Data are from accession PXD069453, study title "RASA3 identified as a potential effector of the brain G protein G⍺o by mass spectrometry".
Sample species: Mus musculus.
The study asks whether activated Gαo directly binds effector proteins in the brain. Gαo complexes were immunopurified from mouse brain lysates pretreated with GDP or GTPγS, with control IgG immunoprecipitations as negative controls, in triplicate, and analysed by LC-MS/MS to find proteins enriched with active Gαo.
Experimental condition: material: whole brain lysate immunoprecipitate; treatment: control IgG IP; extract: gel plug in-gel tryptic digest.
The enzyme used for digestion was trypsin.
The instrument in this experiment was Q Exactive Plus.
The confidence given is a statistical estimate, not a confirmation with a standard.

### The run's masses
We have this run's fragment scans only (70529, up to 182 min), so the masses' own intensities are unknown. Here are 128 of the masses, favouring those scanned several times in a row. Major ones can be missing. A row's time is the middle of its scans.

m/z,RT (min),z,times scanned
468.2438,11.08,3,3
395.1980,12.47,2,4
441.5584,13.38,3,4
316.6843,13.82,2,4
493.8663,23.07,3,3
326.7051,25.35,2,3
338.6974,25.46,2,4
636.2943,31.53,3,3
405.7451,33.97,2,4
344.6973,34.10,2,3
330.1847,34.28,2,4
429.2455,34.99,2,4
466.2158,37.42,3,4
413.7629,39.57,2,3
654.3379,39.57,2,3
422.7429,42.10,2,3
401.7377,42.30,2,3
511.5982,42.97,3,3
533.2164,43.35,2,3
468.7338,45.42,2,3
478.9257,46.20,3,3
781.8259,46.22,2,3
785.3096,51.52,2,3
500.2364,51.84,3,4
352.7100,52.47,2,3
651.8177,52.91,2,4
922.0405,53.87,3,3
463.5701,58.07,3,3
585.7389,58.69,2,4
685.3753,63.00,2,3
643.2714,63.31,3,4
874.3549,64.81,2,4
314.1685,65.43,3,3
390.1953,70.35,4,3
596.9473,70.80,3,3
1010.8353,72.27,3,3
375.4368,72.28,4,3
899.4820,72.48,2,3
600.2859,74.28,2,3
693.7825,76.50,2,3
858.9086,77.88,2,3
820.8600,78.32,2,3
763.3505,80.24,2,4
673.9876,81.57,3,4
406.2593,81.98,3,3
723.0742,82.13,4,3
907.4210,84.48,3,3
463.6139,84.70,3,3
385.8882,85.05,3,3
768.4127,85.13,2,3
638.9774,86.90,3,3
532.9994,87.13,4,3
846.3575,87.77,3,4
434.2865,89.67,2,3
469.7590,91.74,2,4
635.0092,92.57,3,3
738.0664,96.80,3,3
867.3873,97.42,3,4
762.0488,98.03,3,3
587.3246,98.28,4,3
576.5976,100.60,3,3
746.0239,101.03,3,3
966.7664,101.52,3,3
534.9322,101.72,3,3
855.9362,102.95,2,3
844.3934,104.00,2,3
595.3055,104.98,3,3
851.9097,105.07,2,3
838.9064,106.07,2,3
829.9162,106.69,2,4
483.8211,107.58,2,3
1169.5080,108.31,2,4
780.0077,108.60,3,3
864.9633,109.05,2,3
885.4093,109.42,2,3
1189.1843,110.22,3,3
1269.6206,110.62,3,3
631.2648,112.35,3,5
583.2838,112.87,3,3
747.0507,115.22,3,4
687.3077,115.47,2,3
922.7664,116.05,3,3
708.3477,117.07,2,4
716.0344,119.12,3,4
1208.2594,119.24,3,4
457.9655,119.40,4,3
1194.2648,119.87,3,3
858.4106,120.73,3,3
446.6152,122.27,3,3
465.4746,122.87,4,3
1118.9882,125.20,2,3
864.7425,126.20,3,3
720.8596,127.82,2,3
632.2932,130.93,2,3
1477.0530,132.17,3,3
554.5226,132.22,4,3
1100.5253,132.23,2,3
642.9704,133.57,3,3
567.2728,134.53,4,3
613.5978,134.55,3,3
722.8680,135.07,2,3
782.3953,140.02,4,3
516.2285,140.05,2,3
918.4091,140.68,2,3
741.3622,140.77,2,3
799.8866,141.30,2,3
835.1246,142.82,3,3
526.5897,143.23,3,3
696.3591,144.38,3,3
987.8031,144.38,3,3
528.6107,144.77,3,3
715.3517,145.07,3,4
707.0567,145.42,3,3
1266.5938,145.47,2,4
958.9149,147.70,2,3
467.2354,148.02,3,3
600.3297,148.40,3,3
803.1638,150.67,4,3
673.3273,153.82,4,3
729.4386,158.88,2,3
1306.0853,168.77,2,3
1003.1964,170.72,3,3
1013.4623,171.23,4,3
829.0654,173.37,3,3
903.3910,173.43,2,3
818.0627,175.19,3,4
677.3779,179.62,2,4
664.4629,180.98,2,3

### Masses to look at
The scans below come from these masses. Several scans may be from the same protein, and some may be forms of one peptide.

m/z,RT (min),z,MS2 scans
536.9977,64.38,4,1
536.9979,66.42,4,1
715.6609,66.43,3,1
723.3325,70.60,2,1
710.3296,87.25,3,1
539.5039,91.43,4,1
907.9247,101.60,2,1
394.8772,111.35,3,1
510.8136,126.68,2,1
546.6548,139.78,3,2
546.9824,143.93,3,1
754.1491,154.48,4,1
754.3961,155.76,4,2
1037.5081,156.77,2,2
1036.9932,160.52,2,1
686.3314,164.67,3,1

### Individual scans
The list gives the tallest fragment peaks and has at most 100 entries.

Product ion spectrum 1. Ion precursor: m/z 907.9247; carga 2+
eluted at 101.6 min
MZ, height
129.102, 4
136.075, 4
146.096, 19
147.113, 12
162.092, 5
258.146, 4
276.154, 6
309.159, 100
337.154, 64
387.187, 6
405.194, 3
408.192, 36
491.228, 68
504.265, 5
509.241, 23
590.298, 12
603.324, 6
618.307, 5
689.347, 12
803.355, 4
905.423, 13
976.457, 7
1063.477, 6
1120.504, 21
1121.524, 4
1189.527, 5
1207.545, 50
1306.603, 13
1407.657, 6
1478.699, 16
Fragment ions:
y1 +K	147.11
y2 +E	276.15
y3 +E	405.19
y4 +V	504.27
y5 +N	618.31
y6 +A	689.35
y8 +SE	905.42
y9 +A	976.46
y10 +S	1063.48
y11 +G	1120.50
y12 +S	1207.55
y13 +V	1306.60
y14 +T	1407.66
y15 +A	1478.70
b2 +(+26.02)-YF	337.15
b3 +A	408.19
b4 +T	509.24
y1-H2O	129.10
y2-H2O	258.15
y3-H2O	387.19
y12-H2O	1189.53
b4-H2O	491.23
b5-H2O	590.30
a1	162.09
a2	309.16
Y immonium	136.08
Candidate peptides: {"(+26.02)-YFATVSGSASEANVEEK": "85%"}

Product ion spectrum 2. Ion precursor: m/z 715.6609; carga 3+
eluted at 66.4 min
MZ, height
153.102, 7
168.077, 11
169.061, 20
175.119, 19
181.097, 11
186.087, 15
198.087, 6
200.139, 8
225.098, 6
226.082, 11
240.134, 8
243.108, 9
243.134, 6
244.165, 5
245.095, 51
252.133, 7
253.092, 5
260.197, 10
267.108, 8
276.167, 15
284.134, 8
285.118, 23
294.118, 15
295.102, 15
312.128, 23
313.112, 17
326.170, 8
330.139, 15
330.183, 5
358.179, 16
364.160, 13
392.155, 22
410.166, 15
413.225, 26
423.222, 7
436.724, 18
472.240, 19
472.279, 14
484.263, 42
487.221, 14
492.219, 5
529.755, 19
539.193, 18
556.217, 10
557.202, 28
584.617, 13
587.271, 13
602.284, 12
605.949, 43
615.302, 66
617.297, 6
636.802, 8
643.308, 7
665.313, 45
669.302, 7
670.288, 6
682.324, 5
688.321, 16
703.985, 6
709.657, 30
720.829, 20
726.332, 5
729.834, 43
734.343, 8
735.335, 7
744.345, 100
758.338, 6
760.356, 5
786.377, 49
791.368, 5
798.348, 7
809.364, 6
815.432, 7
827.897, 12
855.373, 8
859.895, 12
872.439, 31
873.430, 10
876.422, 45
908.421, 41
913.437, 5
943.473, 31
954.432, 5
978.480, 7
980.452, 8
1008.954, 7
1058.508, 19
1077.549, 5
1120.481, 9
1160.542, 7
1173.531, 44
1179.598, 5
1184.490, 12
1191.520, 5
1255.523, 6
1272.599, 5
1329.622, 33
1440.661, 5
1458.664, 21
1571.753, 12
Fragment ions:
y1 +R	175.12
y2 +T	276.17
y3 +H	413.23
y4 +A	484.26
y5 +M	615.30
y6 +E	744.35
y7 +K	872.44
y7++	436.72
y8 +A	943.47
y8++	472.24
y9 +D	1058.51
y9++	529.76
y10 +D	1173.53
y10++	587.27
y11 +V	1272.60
y11++	636.80
y12 +G	1329.62
y12++	665.31
y13 +E	1458.66
y13++	729.83
y14 +I	1571.75
y14++	786.38
y15++ +M(+15.99)	859.90
y16++ +P	908.42
y18++ +GS	980.45
y19++ +G	1008.95
b2 +QG	186.09
b3 +G	243.11
b4 +S	330.14
y6-H2O	726.33
y6-NH3++	364.16
y13-H2O	1440.66
y13-H2O++	720.83
y15-CH4SO++	827.90
y16-CH4SO++	876.42
b2-H2O	168.08
b2-NH3	169.06
b3-H2O	225.10
b3-NH3	226.08
b4-H2O	312.13
b4-NH3	313.11
b5-NH3	410.17
b6-H2O	556.22
b6-NH3	557.20
b7-H2O	669.30
b7-NH3	670.29
b8-H2O	798.35
b9-H2O	855.37
b10-H2O	954.43
b12-H2O	1184.49
b13-H2O	1255.52
prec-H2O+++	709.66
AK internal	200.14
IE internal	243.13
PM(+15.99) internal	245.10
PM(+15.99)I internal	358.18
PM(+15.99)IE internal	487.22
PM(+15.99)IEGV internal	643.31
Candidate peptides: {"QGGSPM(+15.99)IEGVDDAKEMAHTR": "99%"}

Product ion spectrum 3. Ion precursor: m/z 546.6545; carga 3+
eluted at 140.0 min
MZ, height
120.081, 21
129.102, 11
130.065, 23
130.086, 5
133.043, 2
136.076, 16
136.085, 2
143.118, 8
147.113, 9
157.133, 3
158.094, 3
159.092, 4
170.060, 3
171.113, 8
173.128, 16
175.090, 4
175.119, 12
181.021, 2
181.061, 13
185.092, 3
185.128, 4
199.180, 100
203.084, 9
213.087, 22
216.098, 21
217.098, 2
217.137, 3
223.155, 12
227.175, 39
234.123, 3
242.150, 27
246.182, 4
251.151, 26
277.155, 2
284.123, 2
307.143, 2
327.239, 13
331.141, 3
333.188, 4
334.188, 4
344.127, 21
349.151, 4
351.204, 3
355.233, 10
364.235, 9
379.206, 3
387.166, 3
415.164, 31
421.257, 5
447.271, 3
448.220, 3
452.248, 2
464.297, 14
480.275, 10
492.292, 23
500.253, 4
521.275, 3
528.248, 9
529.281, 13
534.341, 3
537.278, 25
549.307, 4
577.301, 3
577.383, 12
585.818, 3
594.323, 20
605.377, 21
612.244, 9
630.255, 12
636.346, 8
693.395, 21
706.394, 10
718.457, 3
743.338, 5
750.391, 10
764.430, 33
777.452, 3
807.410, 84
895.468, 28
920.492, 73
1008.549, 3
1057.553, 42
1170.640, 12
Fragment ions:
y1 +R	175.12
y3 +AS	333.19
y5 +GF	537.28
y6 +V	636.35
y7 +N	750.39
y8 +G	807.41
y9 +L	920.49
y10 +H	1057.55
y10++	529.28
y11 +L	1170.64
y11++	585.82
y14++ +AGI	706.39
b2 +IL	227.18
b4 +AG	355.23
b7 +ILH	718.46
y1-NH3	158.09
a2	199.18
a4	327.24
GI-CO internal	143.12
LA-CO internal	157.13
GI internal	171.11
LA internal	185.13
LH-CO internal	223.16
LAG internal	242.15
LH internal	251.15
ILH internal	364.24
GILH internal	421.26
F immonium	120.08
Candidate peptides: {"ILAGILHLGNVGFASR": "99%"}

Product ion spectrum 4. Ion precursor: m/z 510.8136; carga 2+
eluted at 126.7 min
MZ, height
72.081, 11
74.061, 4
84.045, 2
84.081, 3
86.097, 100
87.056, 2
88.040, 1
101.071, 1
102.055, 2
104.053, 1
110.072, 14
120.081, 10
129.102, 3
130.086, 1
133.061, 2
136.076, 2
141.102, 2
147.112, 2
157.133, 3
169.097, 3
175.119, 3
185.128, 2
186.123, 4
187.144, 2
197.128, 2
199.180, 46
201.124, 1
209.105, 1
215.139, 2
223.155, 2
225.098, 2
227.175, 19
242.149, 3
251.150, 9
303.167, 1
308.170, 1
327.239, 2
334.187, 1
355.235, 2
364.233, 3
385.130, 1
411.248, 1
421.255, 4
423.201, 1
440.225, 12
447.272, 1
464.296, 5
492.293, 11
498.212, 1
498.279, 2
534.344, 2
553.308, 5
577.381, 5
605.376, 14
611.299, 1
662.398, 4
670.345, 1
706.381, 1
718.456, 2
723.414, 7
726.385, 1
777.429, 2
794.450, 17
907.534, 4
Relative to scan 3, this peptide measures about 617.33 Da lighter. Shared peaks include scan 3's b2, b4 and b7. Moved by the same mass: that scan's y7 to 133.06 (y1 here), y9 to 303.17 (y3 here), y10 to 440.23 (y4 here), y11 to 553.31 (y5 here).
Fragment ions:
y1 +N	133.06
y3 +LG	303.17
y4 +H	440.23
y5 +L	553.31
y7 +GI	723.41
y8 +A	794.45
y9 +L	907.53
b2 +IL	227.18
b4 +AG	355.24
b7 +ILH	718.46
y4-NH3	423.20
y7-NH3	706.38
y8-NH3	777.43
a2	199.18
a4	327.24
LA-CO internal	157.13
LA internal	185.13
LH-CO internal	223.16
LAG internal	242.15
LH internal	251.15
HLG internal	308.17
ILH internal	364.23
GILH internal	421.26
L/I immonium	86.10
N immonium	87.06
H immonium	110.07
Candidate peptides: {"ILAGILHLGN": "80%", "LLAGILHLGN": "15%"}

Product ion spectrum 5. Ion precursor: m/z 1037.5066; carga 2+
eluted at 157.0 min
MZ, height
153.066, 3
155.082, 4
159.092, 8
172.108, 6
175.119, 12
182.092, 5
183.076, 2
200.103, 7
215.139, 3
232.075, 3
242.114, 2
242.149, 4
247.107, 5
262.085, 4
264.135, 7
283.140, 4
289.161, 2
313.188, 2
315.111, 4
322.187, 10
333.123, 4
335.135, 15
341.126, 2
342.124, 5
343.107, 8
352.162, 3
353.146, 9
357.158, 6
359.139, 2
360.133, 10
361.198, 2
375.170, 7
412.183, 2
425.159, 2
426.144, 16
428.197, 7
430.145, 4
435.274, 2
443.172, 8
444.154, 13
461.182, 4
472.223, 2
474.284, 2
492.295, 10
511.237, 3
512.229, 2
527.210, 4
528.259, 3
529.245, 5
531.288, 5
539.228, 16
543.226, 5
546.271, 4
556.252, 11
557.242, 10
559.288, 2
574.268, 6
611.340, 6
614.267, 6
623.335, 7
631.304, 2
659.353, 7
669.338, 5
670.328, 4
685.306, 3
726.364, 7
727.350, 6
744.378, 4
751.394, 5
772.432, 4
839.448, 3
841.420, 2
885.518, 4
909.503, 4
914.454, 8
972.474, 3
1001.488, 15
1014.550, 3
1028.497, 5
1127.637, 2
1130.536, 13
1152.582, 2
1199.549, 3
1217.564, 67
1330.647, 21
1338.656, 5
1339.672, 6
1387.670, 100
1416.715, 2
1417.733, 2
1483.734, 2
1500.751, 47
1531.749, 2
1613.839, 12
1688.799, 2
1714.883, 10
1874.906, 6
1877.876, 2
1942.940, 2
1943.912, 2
Fragment ions:
y1 +R	175.12
y2 +F	322.19
y3 +I	435.27
y4 +G	492.30
y5 +M	623.34
y6 +Q	751.39
y7 +Y	914.45
y8 +S	1001.49
y9 +E	1130.54
y10 +S	1217.56
y11 +I	1330.65
y12 +G	1387.67
y13 +L	1500.75
y14 +L	1613.84
y15 +T	1714.88
y16 +C(+57.02)	1874.91
b2 +QA	200.10
b3 +C(+57.02)	360.13
b4 +T	461.18
b5 +L	574.27
b7 +LG	744.38
y10-H2O	1199.55
y13-NH3	1483.73
b2-H2O	182.09
b2-NH3	183.08
b3-H2O	342.12
b3-NH3	343.11
b4-H2O	443.17
b4-NH3	444.15
b5-H2O	556.25
b5-NH3	557.24
b6-H2O	669.34
b6-NH3	670.33
b7-H2O	726.36
b7-NH3	727.35
b8-H2O	839.45
a2	172.11
a5	546.27
prec-H2O++	1028.50
TL internal	215.14
AC(+57.02) internal	232.08
C(+57.02)T internal	262.09
AC(+57.02)T-H2O internal	315.11
AC(+57.02)T internal	333.12
C(+57.02)TL-H2O internal	357.16
C(+57.02)TL internal	375.17
Candidate peptides: {"QAC(+57.02)TLLGISESYQMGIFR": "99%"}
Further peaks fit a co-eluting peptide: QYPC(+57.02)TLVGTWNTWYGEQDQAVHLWR, charge 3, m/z 1036.82; its peaks: y2 361.20, y3 474.28, y4 611.34, y7 909.50, y11 1338.66

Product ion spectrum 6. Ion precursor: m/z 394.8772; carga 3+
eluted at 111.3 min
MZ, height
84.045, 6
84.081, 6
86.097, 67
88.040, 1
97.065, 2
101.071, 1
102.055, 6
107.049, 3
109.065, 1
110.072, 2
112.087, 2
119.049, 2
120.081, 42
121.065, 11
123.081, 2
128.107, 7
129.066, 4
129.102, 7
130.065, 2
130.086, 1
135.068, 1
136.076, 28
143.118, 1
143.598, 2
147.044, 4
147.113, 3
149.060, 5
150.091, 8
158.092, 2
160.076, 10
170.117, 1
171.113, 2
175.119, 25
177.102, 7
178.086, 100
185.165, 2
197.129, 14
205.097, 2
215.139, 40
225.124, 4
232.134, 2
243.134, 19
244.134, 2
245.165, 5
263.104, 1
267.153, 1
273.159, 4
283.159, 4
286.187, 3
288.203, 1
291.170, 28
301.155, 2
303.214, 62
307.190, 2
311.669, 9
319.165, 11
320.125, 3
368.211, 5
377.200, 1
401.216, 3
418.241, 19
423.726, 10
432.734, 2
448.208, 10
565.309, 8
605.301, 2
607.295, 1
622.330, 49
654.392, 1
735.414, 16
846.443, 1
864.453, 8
Fragment ions:
y1 +R	175.12
y2 +K	303.21
y3 +D	418.24
y4 +F	565.31
y4++	283.16
y5 +G	622.33
y5++	311.67
y6 +I	735.41
y6++	368.21
y7 +E	864.45
y7++	432.73
b2 +(+42.01)-YI	319.17
b3 +E	448.21
y1-NH3	158.09
y2-NH3	286.19
y2-NH3++	143.60
y3-NH3	401.22
y5-NH3	605.30
y7-H2O	846.44
y7-H2O++	423.73
b2-H2O	301.16
a1	178.09
a2	291.17
IG-CO internal	143.12
IG internal	171.11
GF-CO internal	177.10
GF internal	205.10
IE-CO internal	215.14
IE-H2O internal	225.12
IE internal	243.13
FD internal	263.10
GFD internal	320.13
E-H2O immonium	84.05
K-NH3 immonium	84.08
L/I immonium	86.10
D immonium	88.04
E immonium	102.06
R-NH3 immonium	112.09
F immonium	120.08
Y immonium	136.08
Candidate peptides: {"(+42.01)-YIEIGFDKR": "80%"}

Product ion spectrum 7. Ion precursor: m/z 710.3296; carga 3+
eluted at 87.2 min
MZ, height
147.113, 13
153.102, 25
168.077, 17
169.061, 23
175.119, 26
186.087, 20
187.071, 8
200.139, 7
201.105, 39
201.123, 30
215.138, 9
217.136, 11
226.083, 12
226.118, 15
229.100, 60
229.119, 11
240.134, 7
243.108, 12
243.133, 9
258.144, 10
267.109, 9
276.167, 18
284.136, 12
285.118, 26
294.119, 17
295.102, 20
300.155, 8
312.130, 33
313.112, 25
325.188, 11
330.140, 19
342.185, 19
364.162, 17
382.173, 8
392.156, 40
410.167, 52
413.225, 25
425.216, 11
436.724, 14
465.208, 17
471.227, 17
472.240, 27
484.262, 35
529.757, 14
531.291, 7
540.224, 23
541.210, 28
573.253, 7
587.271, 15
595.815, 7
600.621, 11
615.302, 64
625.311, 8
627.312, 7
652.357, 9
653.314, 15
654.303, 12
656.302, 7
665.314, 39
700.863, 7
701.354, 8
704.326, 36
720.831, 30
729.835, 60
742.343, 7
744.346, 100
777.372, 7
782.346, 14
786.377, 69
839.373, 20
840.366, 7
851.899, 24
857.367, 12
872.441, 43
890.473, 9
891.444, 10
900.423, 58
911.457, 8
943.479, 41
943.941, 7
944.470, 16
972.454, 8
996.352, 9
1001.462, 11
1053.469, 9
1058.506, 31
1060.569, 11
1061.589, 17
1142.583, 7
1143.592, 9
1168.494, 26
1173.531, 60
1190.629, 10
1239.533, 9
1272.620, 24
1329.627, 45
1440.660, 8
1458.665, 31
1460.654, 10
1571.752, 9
Compared with scan 2, the neutral mass is about 15.99 Da lighter. The peaks in common include scan 2's y10, y10++, y12, y12++, y13, y13++, y14 and y14++. Moved by the same mass, divided by the ion's charge: scan 2's y15++ to 851.90, y16++ to 900.42, y18++ to 972.45.
Fragment ions:
y1 +R	175.12
y2 +T	276.17
y3 +H	413.23
y4 +A	484.26
y5 +M	615.30
y6 +E	744.35
y7 +K	872.44
y7++	436.72
y8 +A	943.48
y8++	472.24
y9 +D	1058.51
y9++	529.76
y10 +D	1173.53
y10++	587.27
y12 +GV	1329.63
y12++	665.31
y13 +E	1458.67
y13++	729.84
y14 +I	1571.75
y14++	786.38
y15++ +M	851.90
y16++ +P	900.42
y17++ +S	943.94
y18++ +G	972.45
b2 +QG	186.09
b3 +G	243.11
b4 +S	330.14
y6-NH3++	364.16
y12-H2O++	656.30
y13-H2O	1440.66
y13-H2O++	720.83
y14-H2O++	777.37
b2-H2O	168.08
b2-NH3	169.06
b3-NH3	226.08
b4-H2O	312.13
b4-NH3	313.11
b5-NH3	410.17
b6-H2O	540.22
b6-NH3	541.21
b7-H2O	653.31
b8-H2O	782.35
b9-H2O	839.37
b11-H2O	1053.47
b12-H2O	1168.49
b13-H2O	1239.53
prec-H2O+++	704.33
EG internal	187.07
AK internal	200.14
PM-CO internal	201.11
IE-CO internal	215.14
PM internal	229.10
KE-H2O internal	240.13
IE internal	243.13
KE internal	258.14
IEG internal	300.16
PMI internal	342.19
PMIE internal	471.23
Candidate peptides: {"QGGSPMIEGVDDAKEMAHTR": "99%"}

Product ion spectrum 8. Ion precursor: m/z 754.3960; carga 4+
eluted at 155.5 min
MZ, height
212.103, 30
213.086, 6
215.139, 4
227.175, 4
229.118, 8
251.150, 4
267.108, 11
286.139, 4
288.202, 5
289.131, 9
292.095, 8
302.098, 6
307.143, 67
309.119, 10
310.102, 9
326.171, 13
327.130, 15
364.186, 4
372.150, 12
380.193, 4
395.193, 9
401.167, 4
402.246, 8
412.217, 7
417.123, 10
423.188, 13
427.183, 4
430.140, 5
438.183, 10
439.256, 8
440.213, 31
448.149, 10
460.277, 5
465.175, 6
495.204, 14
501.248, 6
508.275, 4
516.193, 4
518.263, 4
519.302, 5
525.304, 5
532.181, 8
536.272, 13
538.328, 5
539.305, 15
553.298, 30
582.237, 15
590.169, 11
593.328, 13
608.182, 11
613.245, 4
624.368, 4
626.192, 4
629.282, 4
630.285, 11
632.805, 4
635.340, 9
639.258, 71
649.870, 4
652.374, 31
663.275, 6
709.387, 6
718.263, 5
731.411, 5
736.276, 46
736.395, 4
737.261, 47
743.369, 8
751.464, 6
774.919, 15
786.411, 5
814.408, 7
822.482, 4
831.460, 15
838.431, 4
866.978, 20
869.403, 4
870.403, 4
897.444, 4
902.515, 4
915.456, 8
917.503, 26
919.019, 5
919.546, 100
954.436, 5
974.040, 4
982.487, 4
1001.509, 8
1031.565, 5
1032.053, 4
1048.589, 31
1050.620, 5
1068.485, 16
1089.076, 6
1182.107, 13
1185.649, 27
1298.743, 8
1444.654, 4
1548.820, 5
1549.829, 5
Fragment ions:
y2 +LR	288.20
y3 +N	402.25
y4 +H	539.31
y6 +VL	751.46
y8 +PA	919.55
y8++	460.28
y9 +E	1048.59
y10 +H	1185.65
y10++	593.33
y11 +L	1298.74
y11++	649.87
y13 +SY	1548.82
y13++	774.92
y14++ +L	831.46
y15++ +A	866.98
y16++ +T	917.50
y17++ +L	974.04
y18++ +D	1031.57
y19++ +N(+0.98)	1089.08
b2 +NP	212.10
b3 +D	327.13
b4 +I	440.21
b5 +L	553.30
b7 +VG	709.39
b8 +E	838.43
b10 +N(+0.98)D	1068.49
y8-NH3	902.52
b3-H2O	309.12
b3-NH3	310.10
b4-NH3	423.19
b5-NH3	536.27
b6-NH3	635.34
a4	412.22
a5	525.30
PD internal	213.09
LT internal	215.14
IL internal	227.18
DI internal	229.12
LH internal	251.15
HE internal	267.11
VGE internal	286.14
GEN(+0.98) internal	302.10
PDI internal	326.17
LSY internal	364.19
LHE internal	380.19
VGEN(+0.98) internal	401.17
GEN(+0.98)D internal	417.12
PDIL internal	439.26
SYLH internal	501.25
y13 M+1	1549.83
Candidate peptides: {"NPDILVGEN(+0.98)DLTALSYLHEPAVLHNLR": "90%"}

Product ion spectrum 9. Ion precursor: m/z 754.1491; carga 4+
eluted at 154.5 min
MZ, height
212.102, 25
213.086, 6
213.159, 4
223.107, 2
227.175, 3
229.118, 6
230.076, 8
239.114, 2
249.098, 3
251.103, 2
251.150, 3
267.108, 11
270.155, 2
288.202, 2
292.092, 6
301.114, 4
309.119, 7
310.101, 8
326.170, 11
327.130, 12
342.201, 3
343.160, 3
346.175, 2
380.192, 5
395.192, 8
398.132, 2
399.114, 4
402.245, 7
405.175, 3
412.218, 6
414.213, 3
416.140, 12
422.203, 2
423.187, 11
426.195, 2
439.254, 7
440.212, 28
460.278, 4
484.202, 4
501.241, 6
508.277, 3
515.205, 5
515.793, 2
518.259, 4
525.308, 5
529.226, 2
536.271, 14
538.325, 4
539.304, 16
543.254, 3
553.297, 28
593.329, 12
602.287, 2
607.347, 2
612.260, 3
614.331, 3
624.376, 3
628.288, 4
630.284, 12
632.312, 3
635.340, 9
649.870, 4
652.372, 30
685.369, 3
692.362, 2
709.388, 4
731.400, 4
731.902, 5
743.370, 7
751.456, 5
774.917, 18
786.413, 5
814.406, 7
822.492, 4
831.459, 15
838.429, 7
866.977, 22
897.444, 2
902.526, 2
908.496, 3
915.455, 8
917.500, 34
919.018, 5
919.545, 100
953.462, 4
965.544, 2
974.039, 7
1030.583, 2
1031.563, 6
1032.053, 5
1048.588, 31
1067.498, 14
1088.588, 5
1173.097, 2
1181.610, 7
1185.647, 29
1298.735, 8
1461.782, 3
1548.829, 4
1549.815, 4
Relative to scan 8, the neutral mass is about 0.99 Da lighter. Recurring here: that scan's y11++, y13, y13++, y14++, y15++, y16++, y17++ and y18++. Moved by the same mass: scan 8's b10 to 1067.50.
Fragment ions:
y2 +LR	288.20
y3 +N	402.25
y4 +H	539.30
y4++	270.16
y6 +VL	751.46
y7 +A	822.49
y8 +P	919.55
y8++	460.28
y9 +E	1048.59
y10 +H	1185.65
y10++	593.33
y11 +L	1298.74
y11++	649.87
y12 +Y	1461.78
y12++	731.40
y13 +S	1548.83
y13++	774.92
y14++ +L	831.46
y15++ +A	866.98
y16++ +T	917.50
y17++ +L	974.04
y18++ +D	1031.56
b2 +NP	212.10
b3 +D	327.13
b4 +I	440.21
b5 +L	553.30
b6 +V	652.37
b7 +G	709.39
b8 +E	838.43
b10 +ND	1067.50
y8-NH3	902.53
y9-H2O	1030.58
y9-H2O++	515.79
y16-H2O++	908.50
b3-H2O	309.12
b3-NH3	310.10
b4-H2O	422.20
b4-NH3	423.19
b5-NH3	536.27
b6-NH3	635.34
b7-NH3	692.36
a4	412.22
PD internal	213.09
LV internal	213.16
SY-CO internal	223.11
IL internal	227.18
DI internal	229.12
ND internal	230.08
HE-CO internal	239.11
HE-H2O internal	249.10
SY internal	251.10
LH internal	251.15
HE internal	267.11
GEN internal	301.11
PDI internal	326.17
DIL internal	342.20
NDL internal	343.16
LHE internal	380.19
YLH internal	414.21
GEND internal	416.14
PDIL internal	439.25
SYLH internal	501.24
PDILV internal	538.33
YLHE internal	543.25
y12++ M+1	731.90
Candidate peptides: {"NPDILVGENDLTALSYLHEPAVLHNLR": "99%"}

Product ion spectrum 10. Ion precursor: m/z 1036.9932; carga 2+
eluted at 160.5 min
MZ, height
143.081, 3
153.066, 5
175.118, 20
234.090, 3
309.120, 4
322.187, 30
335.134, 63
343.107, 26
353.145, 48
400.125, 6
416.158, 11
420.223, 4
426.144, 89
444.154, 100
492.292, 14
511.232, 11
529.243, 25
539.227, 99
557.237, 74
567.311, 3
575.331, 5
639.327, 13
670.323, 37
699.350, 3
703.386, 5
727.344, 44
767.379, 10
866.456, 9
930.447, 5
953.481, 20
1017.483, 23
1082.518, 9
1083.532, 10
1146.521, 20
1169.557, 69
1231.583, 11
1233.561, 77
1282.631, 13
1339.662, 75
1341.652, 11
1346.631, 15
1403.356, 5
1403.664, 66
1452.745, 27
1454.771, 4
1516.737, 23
Against scan 5, the neutral mass is about 1.03 Da lighter. The peaks in common include that scan's y1, y2 and y4.
Fragment ions:
y1 +R	175.12
y2 +F	322.19
y4 +GI	492.29
y5 +M(+15.99)	639.33
y6 +Q	767.38
y7 +Y	930.45
y8 +S	1017.48
y9 +E	1146.52
y10 +S	1233.56
y11 +I	1346.63
y12 +G	1403.66
y13 +L	1516.74
b3 +(-17.03)-QAC(+57.02)	343.11
b4 +T	444.15
b5 +L	557.24
b6 +L	670.32
b7 +G	727.34
y5-CH4SO	575.33
y6-CH4SO	703.39
y7-CH4SO	866.46
y8-CH4SO	953.48
y9-CH4SO	1082.52
y10-CH4SO	1169.56
y12-CH4SO	1339.66
y13-CH4SO	1452.75
b4-H2O	426.14
b5-H2O	539.23
a4	416.16
a5	529.24
a7	699.35
Candidate peptides: {"(-17.03)-QAC(+57.02)TLLGISESYQM(+15.99)GIFR": "99%"}

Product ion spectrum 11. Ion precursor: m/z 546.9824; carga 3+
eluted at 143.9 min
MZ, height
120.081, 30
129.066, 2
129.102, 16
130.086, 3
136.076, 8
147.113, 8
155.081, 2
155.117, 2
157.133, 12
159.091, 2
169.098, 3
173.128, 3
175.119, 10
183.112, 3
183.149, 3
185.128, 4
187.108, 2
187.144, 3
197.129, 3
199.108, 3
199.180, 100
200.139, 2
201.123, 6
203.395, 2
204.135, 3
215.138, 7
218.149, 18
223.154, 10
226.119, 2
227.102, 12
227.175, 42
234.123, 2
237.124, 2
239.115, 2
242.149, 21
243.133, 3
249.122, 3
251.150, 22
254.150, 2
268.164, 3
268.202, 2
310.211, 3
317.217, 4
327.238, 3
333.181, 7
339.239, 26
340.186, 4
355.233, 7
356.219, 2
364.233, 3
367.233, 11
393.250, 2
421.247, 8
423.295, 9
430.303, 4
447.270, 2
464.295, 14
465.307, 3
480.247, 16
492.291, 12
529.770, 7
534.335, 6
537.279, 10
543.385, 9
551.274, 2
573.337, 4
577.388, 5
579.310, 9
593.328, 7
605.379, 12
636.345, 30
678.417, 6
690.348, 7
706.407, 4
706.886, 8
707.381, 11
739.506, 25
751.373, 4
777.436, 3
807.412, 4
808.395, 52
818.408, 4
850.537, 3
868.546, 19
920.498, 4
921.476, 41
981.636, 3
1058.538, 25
Relative to scan 3, this peptide measures about 0.98 Da heavier. Recurring here: that scan's b2, b4, y1, y5 and y6. Moved by the same mass, divided by the ion's charge: scan 3's y7 to 751.37, y8 to 808.40, y9 to 921.48, y10 to 1058.54, y10++ to 529.77.
Fragment ions:
y1 +R	175.12
y5	537.28
y6 +V	636.35
y7 +N(+0.98)	751.37
y8 +G	808.40
y9 +L	921.48
y10 +H	1058.54
y10++	529.77
y14++	706.89
b2 +IL	227.18
b4 +AG	355.23
a2	199.18
a4	327.24
AG internal	129.07
LA-CO internal	157.13
LA internal	185.13
LH-CO internal	223.15
LAG internal	242.15
LH internal	251.15
ILH internal	364.23
F immonium	120.08
y14++ M+1	707.38
Candidate peptides: {"ILAGILHLGN(+0.98)VGFASR": "99%"}

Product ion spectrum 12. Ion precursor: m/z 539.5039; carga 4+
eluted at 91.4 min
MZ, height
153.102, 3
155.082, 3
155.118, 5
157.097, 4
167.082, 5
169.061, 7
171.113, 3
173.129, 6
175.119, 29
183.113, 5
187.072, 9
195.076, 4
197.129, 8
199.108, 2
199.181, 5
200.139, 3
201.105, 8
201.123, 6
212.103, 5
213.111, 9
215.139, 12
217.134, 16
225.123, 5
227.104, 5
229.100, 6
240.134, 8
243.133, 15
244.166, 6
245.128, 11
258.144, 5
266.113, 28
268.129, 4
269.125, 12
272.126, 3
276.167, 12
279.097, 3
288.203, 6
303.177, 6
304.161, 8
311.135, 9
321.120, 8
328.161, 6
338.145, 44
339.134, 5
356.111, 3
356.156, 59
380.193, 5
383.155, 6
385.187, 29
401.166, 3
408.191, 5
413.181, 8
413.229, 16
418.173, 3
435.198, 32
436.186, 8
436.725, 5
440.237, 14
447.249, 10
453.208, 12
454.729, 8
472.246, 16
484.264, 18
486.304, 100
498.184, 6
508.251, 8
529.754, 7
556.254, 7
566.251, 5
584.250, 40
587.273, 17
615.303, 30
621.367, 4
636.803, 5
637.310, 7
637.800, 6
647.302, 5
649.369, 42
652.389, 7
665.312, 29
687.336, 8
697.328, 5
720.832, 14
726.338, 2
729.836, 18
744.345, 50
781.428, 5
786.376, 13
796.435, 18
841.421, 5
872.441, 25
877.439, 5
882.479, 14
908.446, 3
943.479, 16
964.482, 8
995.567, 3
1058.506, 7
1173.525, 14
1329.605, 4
Compared with scan 7, this peptide measures about 26.02 Da heavier. The peaks in common include that scan's y8++, y9, y9++, y10, y10++, y12++, y13++ and y14++. Shifted by that mass: that scan's b2 to 212.10, b3 to 269.13, b4 to 356.16.
Fragment ions:
y1 +R	175.12
y2 +T	276.17
y3 +H	413.23
y4 +A	484.26
y5 +M	615.30
y6 +E	744.35
y7 +K	872.44
y7++	436.73
y8 +A	943.48
y8++	472.25
y9 +D	1058.51
y9++	529.75
y10 +D	1173.53
y10++	587.27
y11++ +V	636.80
y12++ +G	665.31
y13++ +E	729.84
y14++ +I	786.38
b1 +(+26.02)-Q	155.08
b2 +G	212.10
b3 +G	269.13
b4 +S	356.16
b5 +P	453.21
b6 +M	584.25
b7 +I	697.33
y6-H2O	726.34
y13-H2O++	720.83
b2-NH3	195.08
b4-H2O	338.15
b4-NH3	339.13
b5-H2O	435.20
b5-NH3	436.19
a4	328.16
a6	556.25
GV internal	157.10
EG-H2O internal	169.06
EG internal	187.07
AK internal	200.14
PM-CO internal	201.11
IE-CO internal	215.14
IE-H2O internal	225.12
PM internal	229.10
KE-H2O internal	240.13
IE internal	243.13
KE internal	258.14
GVD internal	272.13
EGVD internal	401.17
y11++ M+1	637.31
Candidate peptides: {"(+26.02)-QGGSPMIEGVDDAKEMAHTR": "90%"}

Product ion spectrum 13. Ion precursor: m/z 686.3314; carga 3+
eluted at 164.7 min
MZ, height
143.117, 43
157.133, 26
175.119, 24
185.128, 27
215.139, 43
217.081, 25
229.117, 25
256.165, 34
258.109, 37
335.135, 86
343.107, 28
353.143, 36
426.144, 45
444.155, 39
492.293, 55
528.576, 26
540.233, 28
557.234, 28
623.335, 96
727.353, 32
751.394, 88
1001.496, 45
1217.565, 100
Compared with scan 10, the neutral mass is about 16.00 Da lighter. The peaks in common include scan 10's b3, b4, b5, b7, y1 and y4. Shifted by that mass: scan 10's y5 to 623.34, y6 to 751.39, y8 to 1001.50, y10 to 1217.57.
Fragment ions:
y1 +R	175.12
y4 +GIF	492.29
y5 +M	623.34
y6 +Q	751.39
y8 +SY	1001.50
y10 +SE	1217.57
b3 +(-17.03)-QAC(+57.02)	343.11
b4 +T	444.16
b5 +L	557.23
b7 +LG	727.35
b4-H2O	426.14
TL internal	215.14
SE internal	217.08
Candidate peptides: {"(-17.03)-QAC(+57.02)TLLGISESYQMGIFR": "99%"}

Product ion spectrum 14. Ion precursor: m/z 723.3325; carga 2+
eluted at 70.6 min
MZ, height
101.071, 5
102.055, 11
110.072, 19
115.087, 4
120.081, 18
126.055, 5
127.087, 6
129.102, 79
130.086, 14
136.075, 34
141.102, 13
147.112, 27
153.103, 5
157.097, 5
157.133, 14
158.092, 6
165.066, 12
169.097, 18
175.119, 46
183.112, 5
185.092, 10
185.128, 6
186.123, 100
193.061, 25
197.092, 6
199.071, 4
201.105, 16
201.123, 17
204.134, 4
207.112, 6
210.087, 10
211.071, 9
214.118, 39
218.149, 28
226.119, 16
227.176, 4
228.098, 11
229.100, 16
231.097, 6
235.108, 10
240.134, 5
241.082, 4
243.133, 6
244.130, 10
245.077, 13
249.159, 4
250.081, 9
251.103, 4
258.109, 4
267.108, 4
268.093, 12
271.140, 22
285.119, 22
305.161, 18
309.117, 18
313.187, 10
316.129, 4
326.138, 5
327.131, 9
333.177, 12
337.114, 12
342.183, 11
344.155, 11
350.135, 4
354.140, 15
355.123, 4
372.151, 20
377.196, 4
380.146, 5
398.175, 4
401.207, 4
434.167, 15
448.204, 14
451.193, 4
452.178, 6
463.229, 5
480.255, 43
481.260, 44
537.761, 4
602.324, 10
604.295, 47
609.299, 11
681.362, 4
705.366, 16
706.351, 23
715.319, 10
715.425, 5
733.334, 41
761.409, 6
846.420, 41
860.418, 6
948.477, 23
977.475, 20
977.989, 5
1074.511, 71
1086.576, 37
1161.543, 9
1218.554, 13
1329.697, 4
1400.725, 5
Fragment ions:
y1 +K	147.11
y2 +A	218.15
y3 +D	333.18
y4 +D	448.20
y6 +GV	604.30
y7 +E	733.33
y8 +I	846.42
y10 +PM	1074.51
y10++	537.76
y11 +S	1161.54
y12 +G	1218.55
b2 +(+42.01)-QG	228.10
b3 +G	285.12
b4 +S	372.15
y1-H2O	129.10
y1-NH3	130.09
y2-NH3	201.12
y7-H2O	715.32
b2-H2O	210.09
b2-NH3	211.07
b3-H2O	267.11
b3-NH3	268.09
b4-H2O	354.14
b4-NH3	355.12
b5-H2O	451.19
b5-NH3	452.18
a4	344.16
PMI internal	342.18
Q immonium	101.07
E immonium	102.06
Candidate peptides: {"(+42.01)-QGGSPMIEGVDDAK": "45%"}

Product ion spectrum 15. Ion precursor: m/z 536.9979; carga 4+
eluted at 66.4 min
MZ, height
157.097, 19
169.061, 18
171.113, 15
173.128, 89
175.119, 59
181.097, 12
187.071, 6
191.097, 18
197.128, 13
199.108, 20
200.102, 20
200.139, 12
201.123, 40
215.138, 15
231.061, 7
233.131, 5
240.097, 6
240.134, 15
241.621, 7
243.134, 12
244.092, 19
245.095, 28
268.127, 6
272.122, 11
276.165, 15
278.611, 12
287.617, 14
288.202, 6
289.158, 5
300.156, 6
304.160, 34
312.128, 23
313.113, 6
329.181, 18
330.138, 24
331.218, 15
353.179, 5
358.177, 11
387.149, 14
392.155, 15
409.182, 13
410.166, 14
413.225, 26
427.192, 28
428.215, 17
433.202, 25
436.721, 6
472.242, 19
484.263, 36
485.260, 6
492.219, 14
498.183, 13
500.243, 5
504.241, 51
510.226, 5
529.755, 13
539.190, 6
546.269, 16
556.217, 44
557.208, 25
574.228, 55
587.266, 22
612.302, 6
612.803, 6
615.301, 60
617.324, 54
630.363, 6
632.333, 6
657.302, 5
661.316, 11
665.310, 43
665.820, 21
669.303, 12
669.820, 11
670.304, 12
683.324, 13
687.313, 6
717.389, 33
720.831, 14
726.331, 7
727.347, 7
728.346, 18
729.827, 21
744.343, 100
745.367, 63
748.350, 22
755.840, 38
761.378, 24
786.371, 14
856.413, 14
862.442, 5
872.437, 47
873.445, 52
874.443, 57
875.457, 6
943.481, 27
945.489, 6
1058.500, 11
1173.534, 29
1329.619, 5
The same neutral mass as scan 2, in a different charge state and at about the same time. Shared peaks include scan 2's y9, y9++, y10, y10++, y12, y12++, y13++ and y14++.
Fragment ions:
y1 +R	175.12
y2 +T	276.17
y3 +H	413.23
y4 +A	484.26
y5 +M	615.30
y6 +E	744.34
y7 +K	872.44
y7++	436.72
y8 +A	943.48
y8++	472.24
y9 +D	1058.50
y9++	529.76
y10 +D	1173.53
y10++	587.27
y12 +GV	1329.62
y12++	665.31
y13++ +E	729.83
y14++ +I	786.37
b4	330.14
b5 +P	427.19
b6 +M(+15.99)	574.23
b7 +I	687.31
y6-H2O	726.33
y7-NH3++	428.22
y13-H2O++	720.83
b2-NH3	169.06
b4-H2O	312.13
b4-NH3	313.11
b5-H2O	409.18
b5-NH3	410.17
b6-CH4SO	510.23
b6-H2O	556.22
b6-NH3	557.21
b7-H2O	669.30
GV internal	157.10
EG internal	187.07
AK internal	200.14
IE-CO internal	215.14
DD internal	231.06
IE internal	243.13
PM(+15.99) internal	245.10
GVD internal	272.12
IEG internal	300.16
AKE internal	329.18
PM(+15.99)I internal	358.18
GVDD internal	387.15
y7 M+1	873.45
y7 M+2	874.44
Candidate peptides: {"QGGSPM(+15.99)IEGVDDAKEMAHTR": "99%"}

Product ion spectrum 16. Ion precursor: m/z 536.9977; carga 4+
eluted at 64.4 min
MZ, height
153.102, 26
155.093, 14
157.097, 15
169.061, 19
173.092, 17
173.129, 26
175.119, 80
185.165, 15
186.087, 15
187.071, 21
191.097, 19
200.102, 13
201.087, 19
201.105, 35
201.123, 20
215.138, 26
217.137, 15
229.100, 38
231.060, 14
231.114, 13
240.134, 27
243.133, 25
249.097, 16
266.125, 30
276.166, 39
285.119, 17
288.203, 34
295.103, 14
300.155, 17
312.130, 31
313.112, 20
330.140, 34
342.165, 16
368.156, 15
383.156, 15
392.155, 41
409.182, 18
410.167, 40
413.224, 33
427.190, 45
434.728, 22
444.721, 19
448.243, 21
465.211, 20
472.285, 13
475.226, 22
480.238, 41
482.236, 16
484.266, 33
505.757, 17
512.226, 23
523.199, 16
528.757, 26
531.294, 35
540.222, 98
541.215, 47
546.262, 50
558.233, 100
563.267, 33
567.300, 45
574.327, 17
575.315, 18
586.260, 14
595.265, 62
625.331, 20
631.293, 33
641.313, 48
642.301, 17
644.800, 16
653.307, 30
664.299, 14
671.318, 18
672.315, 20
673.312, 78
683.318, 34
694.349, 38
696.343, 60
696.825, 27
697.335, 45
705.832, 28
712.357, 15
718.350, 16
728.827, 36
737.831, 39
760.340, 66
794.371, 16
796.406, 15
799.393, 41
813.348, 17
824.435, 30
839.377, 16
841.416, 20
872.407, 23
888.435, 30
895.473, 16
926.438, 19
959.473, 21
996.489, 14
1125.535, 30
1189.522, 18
The same precursor as scan 15, but 2 min earlier. A modification may sit on another residue here, which would move the fragments between the two sites. Recurring here: scan 15's b4, b5, y1, y2, y3 and y4.
Fragment ions:
y1 +R	175.12
y2 +T	276.17
y3 +H	413.22
y4 +A	484.27
y5 +M(+15.99)	631.29
y6 +E	760.34
y7 +K	888.44
y7++	444.72
y8 +A	959.47
y8++	480.24
y10 +DD	1189.52
y10++	595.27
y11++ +V	644.80
y12++ +G	673.31
y13++ +E	737.83
y14++ +I	794.37
b2 +QG	186.09
b4 +GS	330.14
b5 +P	427.19
b6 +M	558.23
b7 +I	671.32
y5-CH4SO	567.30
y6-CH4SO	696.34
y7-CH4SO	824.44
y8-CH4SO	895.47
y8-CH4SO++	448.24
y10-CH4SO++	563.27
y10-H2O++	586.26
y12-CH4SO++	641.31
y12-H2O++	664.30
y13-CH4SO++	705.83
y13-H2O++	728.83
b2-NH3	169.06
b4-H2O	312.13
b4-NH3	313.11
b5-H2O	409.18
b5-NH3	410.17
b6-H2O	540.22
b7-H2O	653.31
b9-H2O	839.38
GV internal	157.10
EG internal	187.07
PM-CO internal	201.11
IE-CO internal	215.14
PM internal	229.10
DD internal	231.06
IE internal	243.13
IEG internal	300.16
Candidate peptides: {"QGGSPMIEGVDDAKEM(+15.99)AHTR": "99%"}

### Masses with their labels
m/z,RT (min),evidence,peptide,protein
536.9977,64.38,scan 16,QGGSPMIEGVDDAKEM(+15.99)AHTR,Myo5a
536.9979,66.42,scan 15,QGGSPM(+15.99)IEGVDDAKEMAHTR,Myo5a
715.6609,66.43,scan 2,QGGSPM(+15.99)IEGVDDAKEMAHTR,Myo5a
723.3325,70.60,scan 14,(+42.01)-QGGSPMIEGVDDAK (only a guess),"Myo5a, if the peptide is right"
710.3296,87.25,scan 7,QGGSPMIEGVDDAKEMAHTR,Myo5a
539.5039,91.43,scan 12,(+26.02)-QGGSPMIEGVDDAKEMAHTR,Myo5a
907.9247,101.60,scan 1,(+26.02)-YFATVSGSASEANVEEK,Myo5a
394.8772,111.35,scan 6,(+42.01)-YIEIGFDKR (uncertain),"Myo5a, if the peptide is right"
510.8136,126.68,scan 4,ILAGILHLGN (I or L uncertain),Myo5a (or a close relative)
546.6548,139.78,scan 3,ILAGILHLGNVGFASR,Myo5a
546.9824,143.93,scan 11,ILAGILHLGN(+0.98)VGFASR,Myo5a
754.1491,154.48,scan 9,NPDILVGENDLTALSYLHEPAVLHNLR,Myo5a
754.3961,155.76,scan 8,NPDILVGEN(+0.98)DLTALSYLHEPAVLHNLR,Myo5a
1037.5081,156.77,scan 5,QAC(+57.02)TLLGISESYQMGIFR,Myo5a
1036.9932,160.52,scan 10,(-17.03)-QAC(+57.02)TLLGISESYQM(+15.99)GIFR,Myo5a
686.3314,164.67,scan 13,(-17.03)-QAC(+57.02)TLLGISESYQMGIFR,Myo5a

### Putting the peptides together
- Scans 1, 2, 3, 4, 5, 7, 8, 9, 10, 11, 12, 13, 15 and 16: 6 peptides of Unconventional myosin-Va (Myo5a, Q99104). These scans cover residues 64-90, 179-195 and 290-343 of its 1853 residues. 1 of the peptides could also come from a close relative. Scans 6 and 14 may belong here too.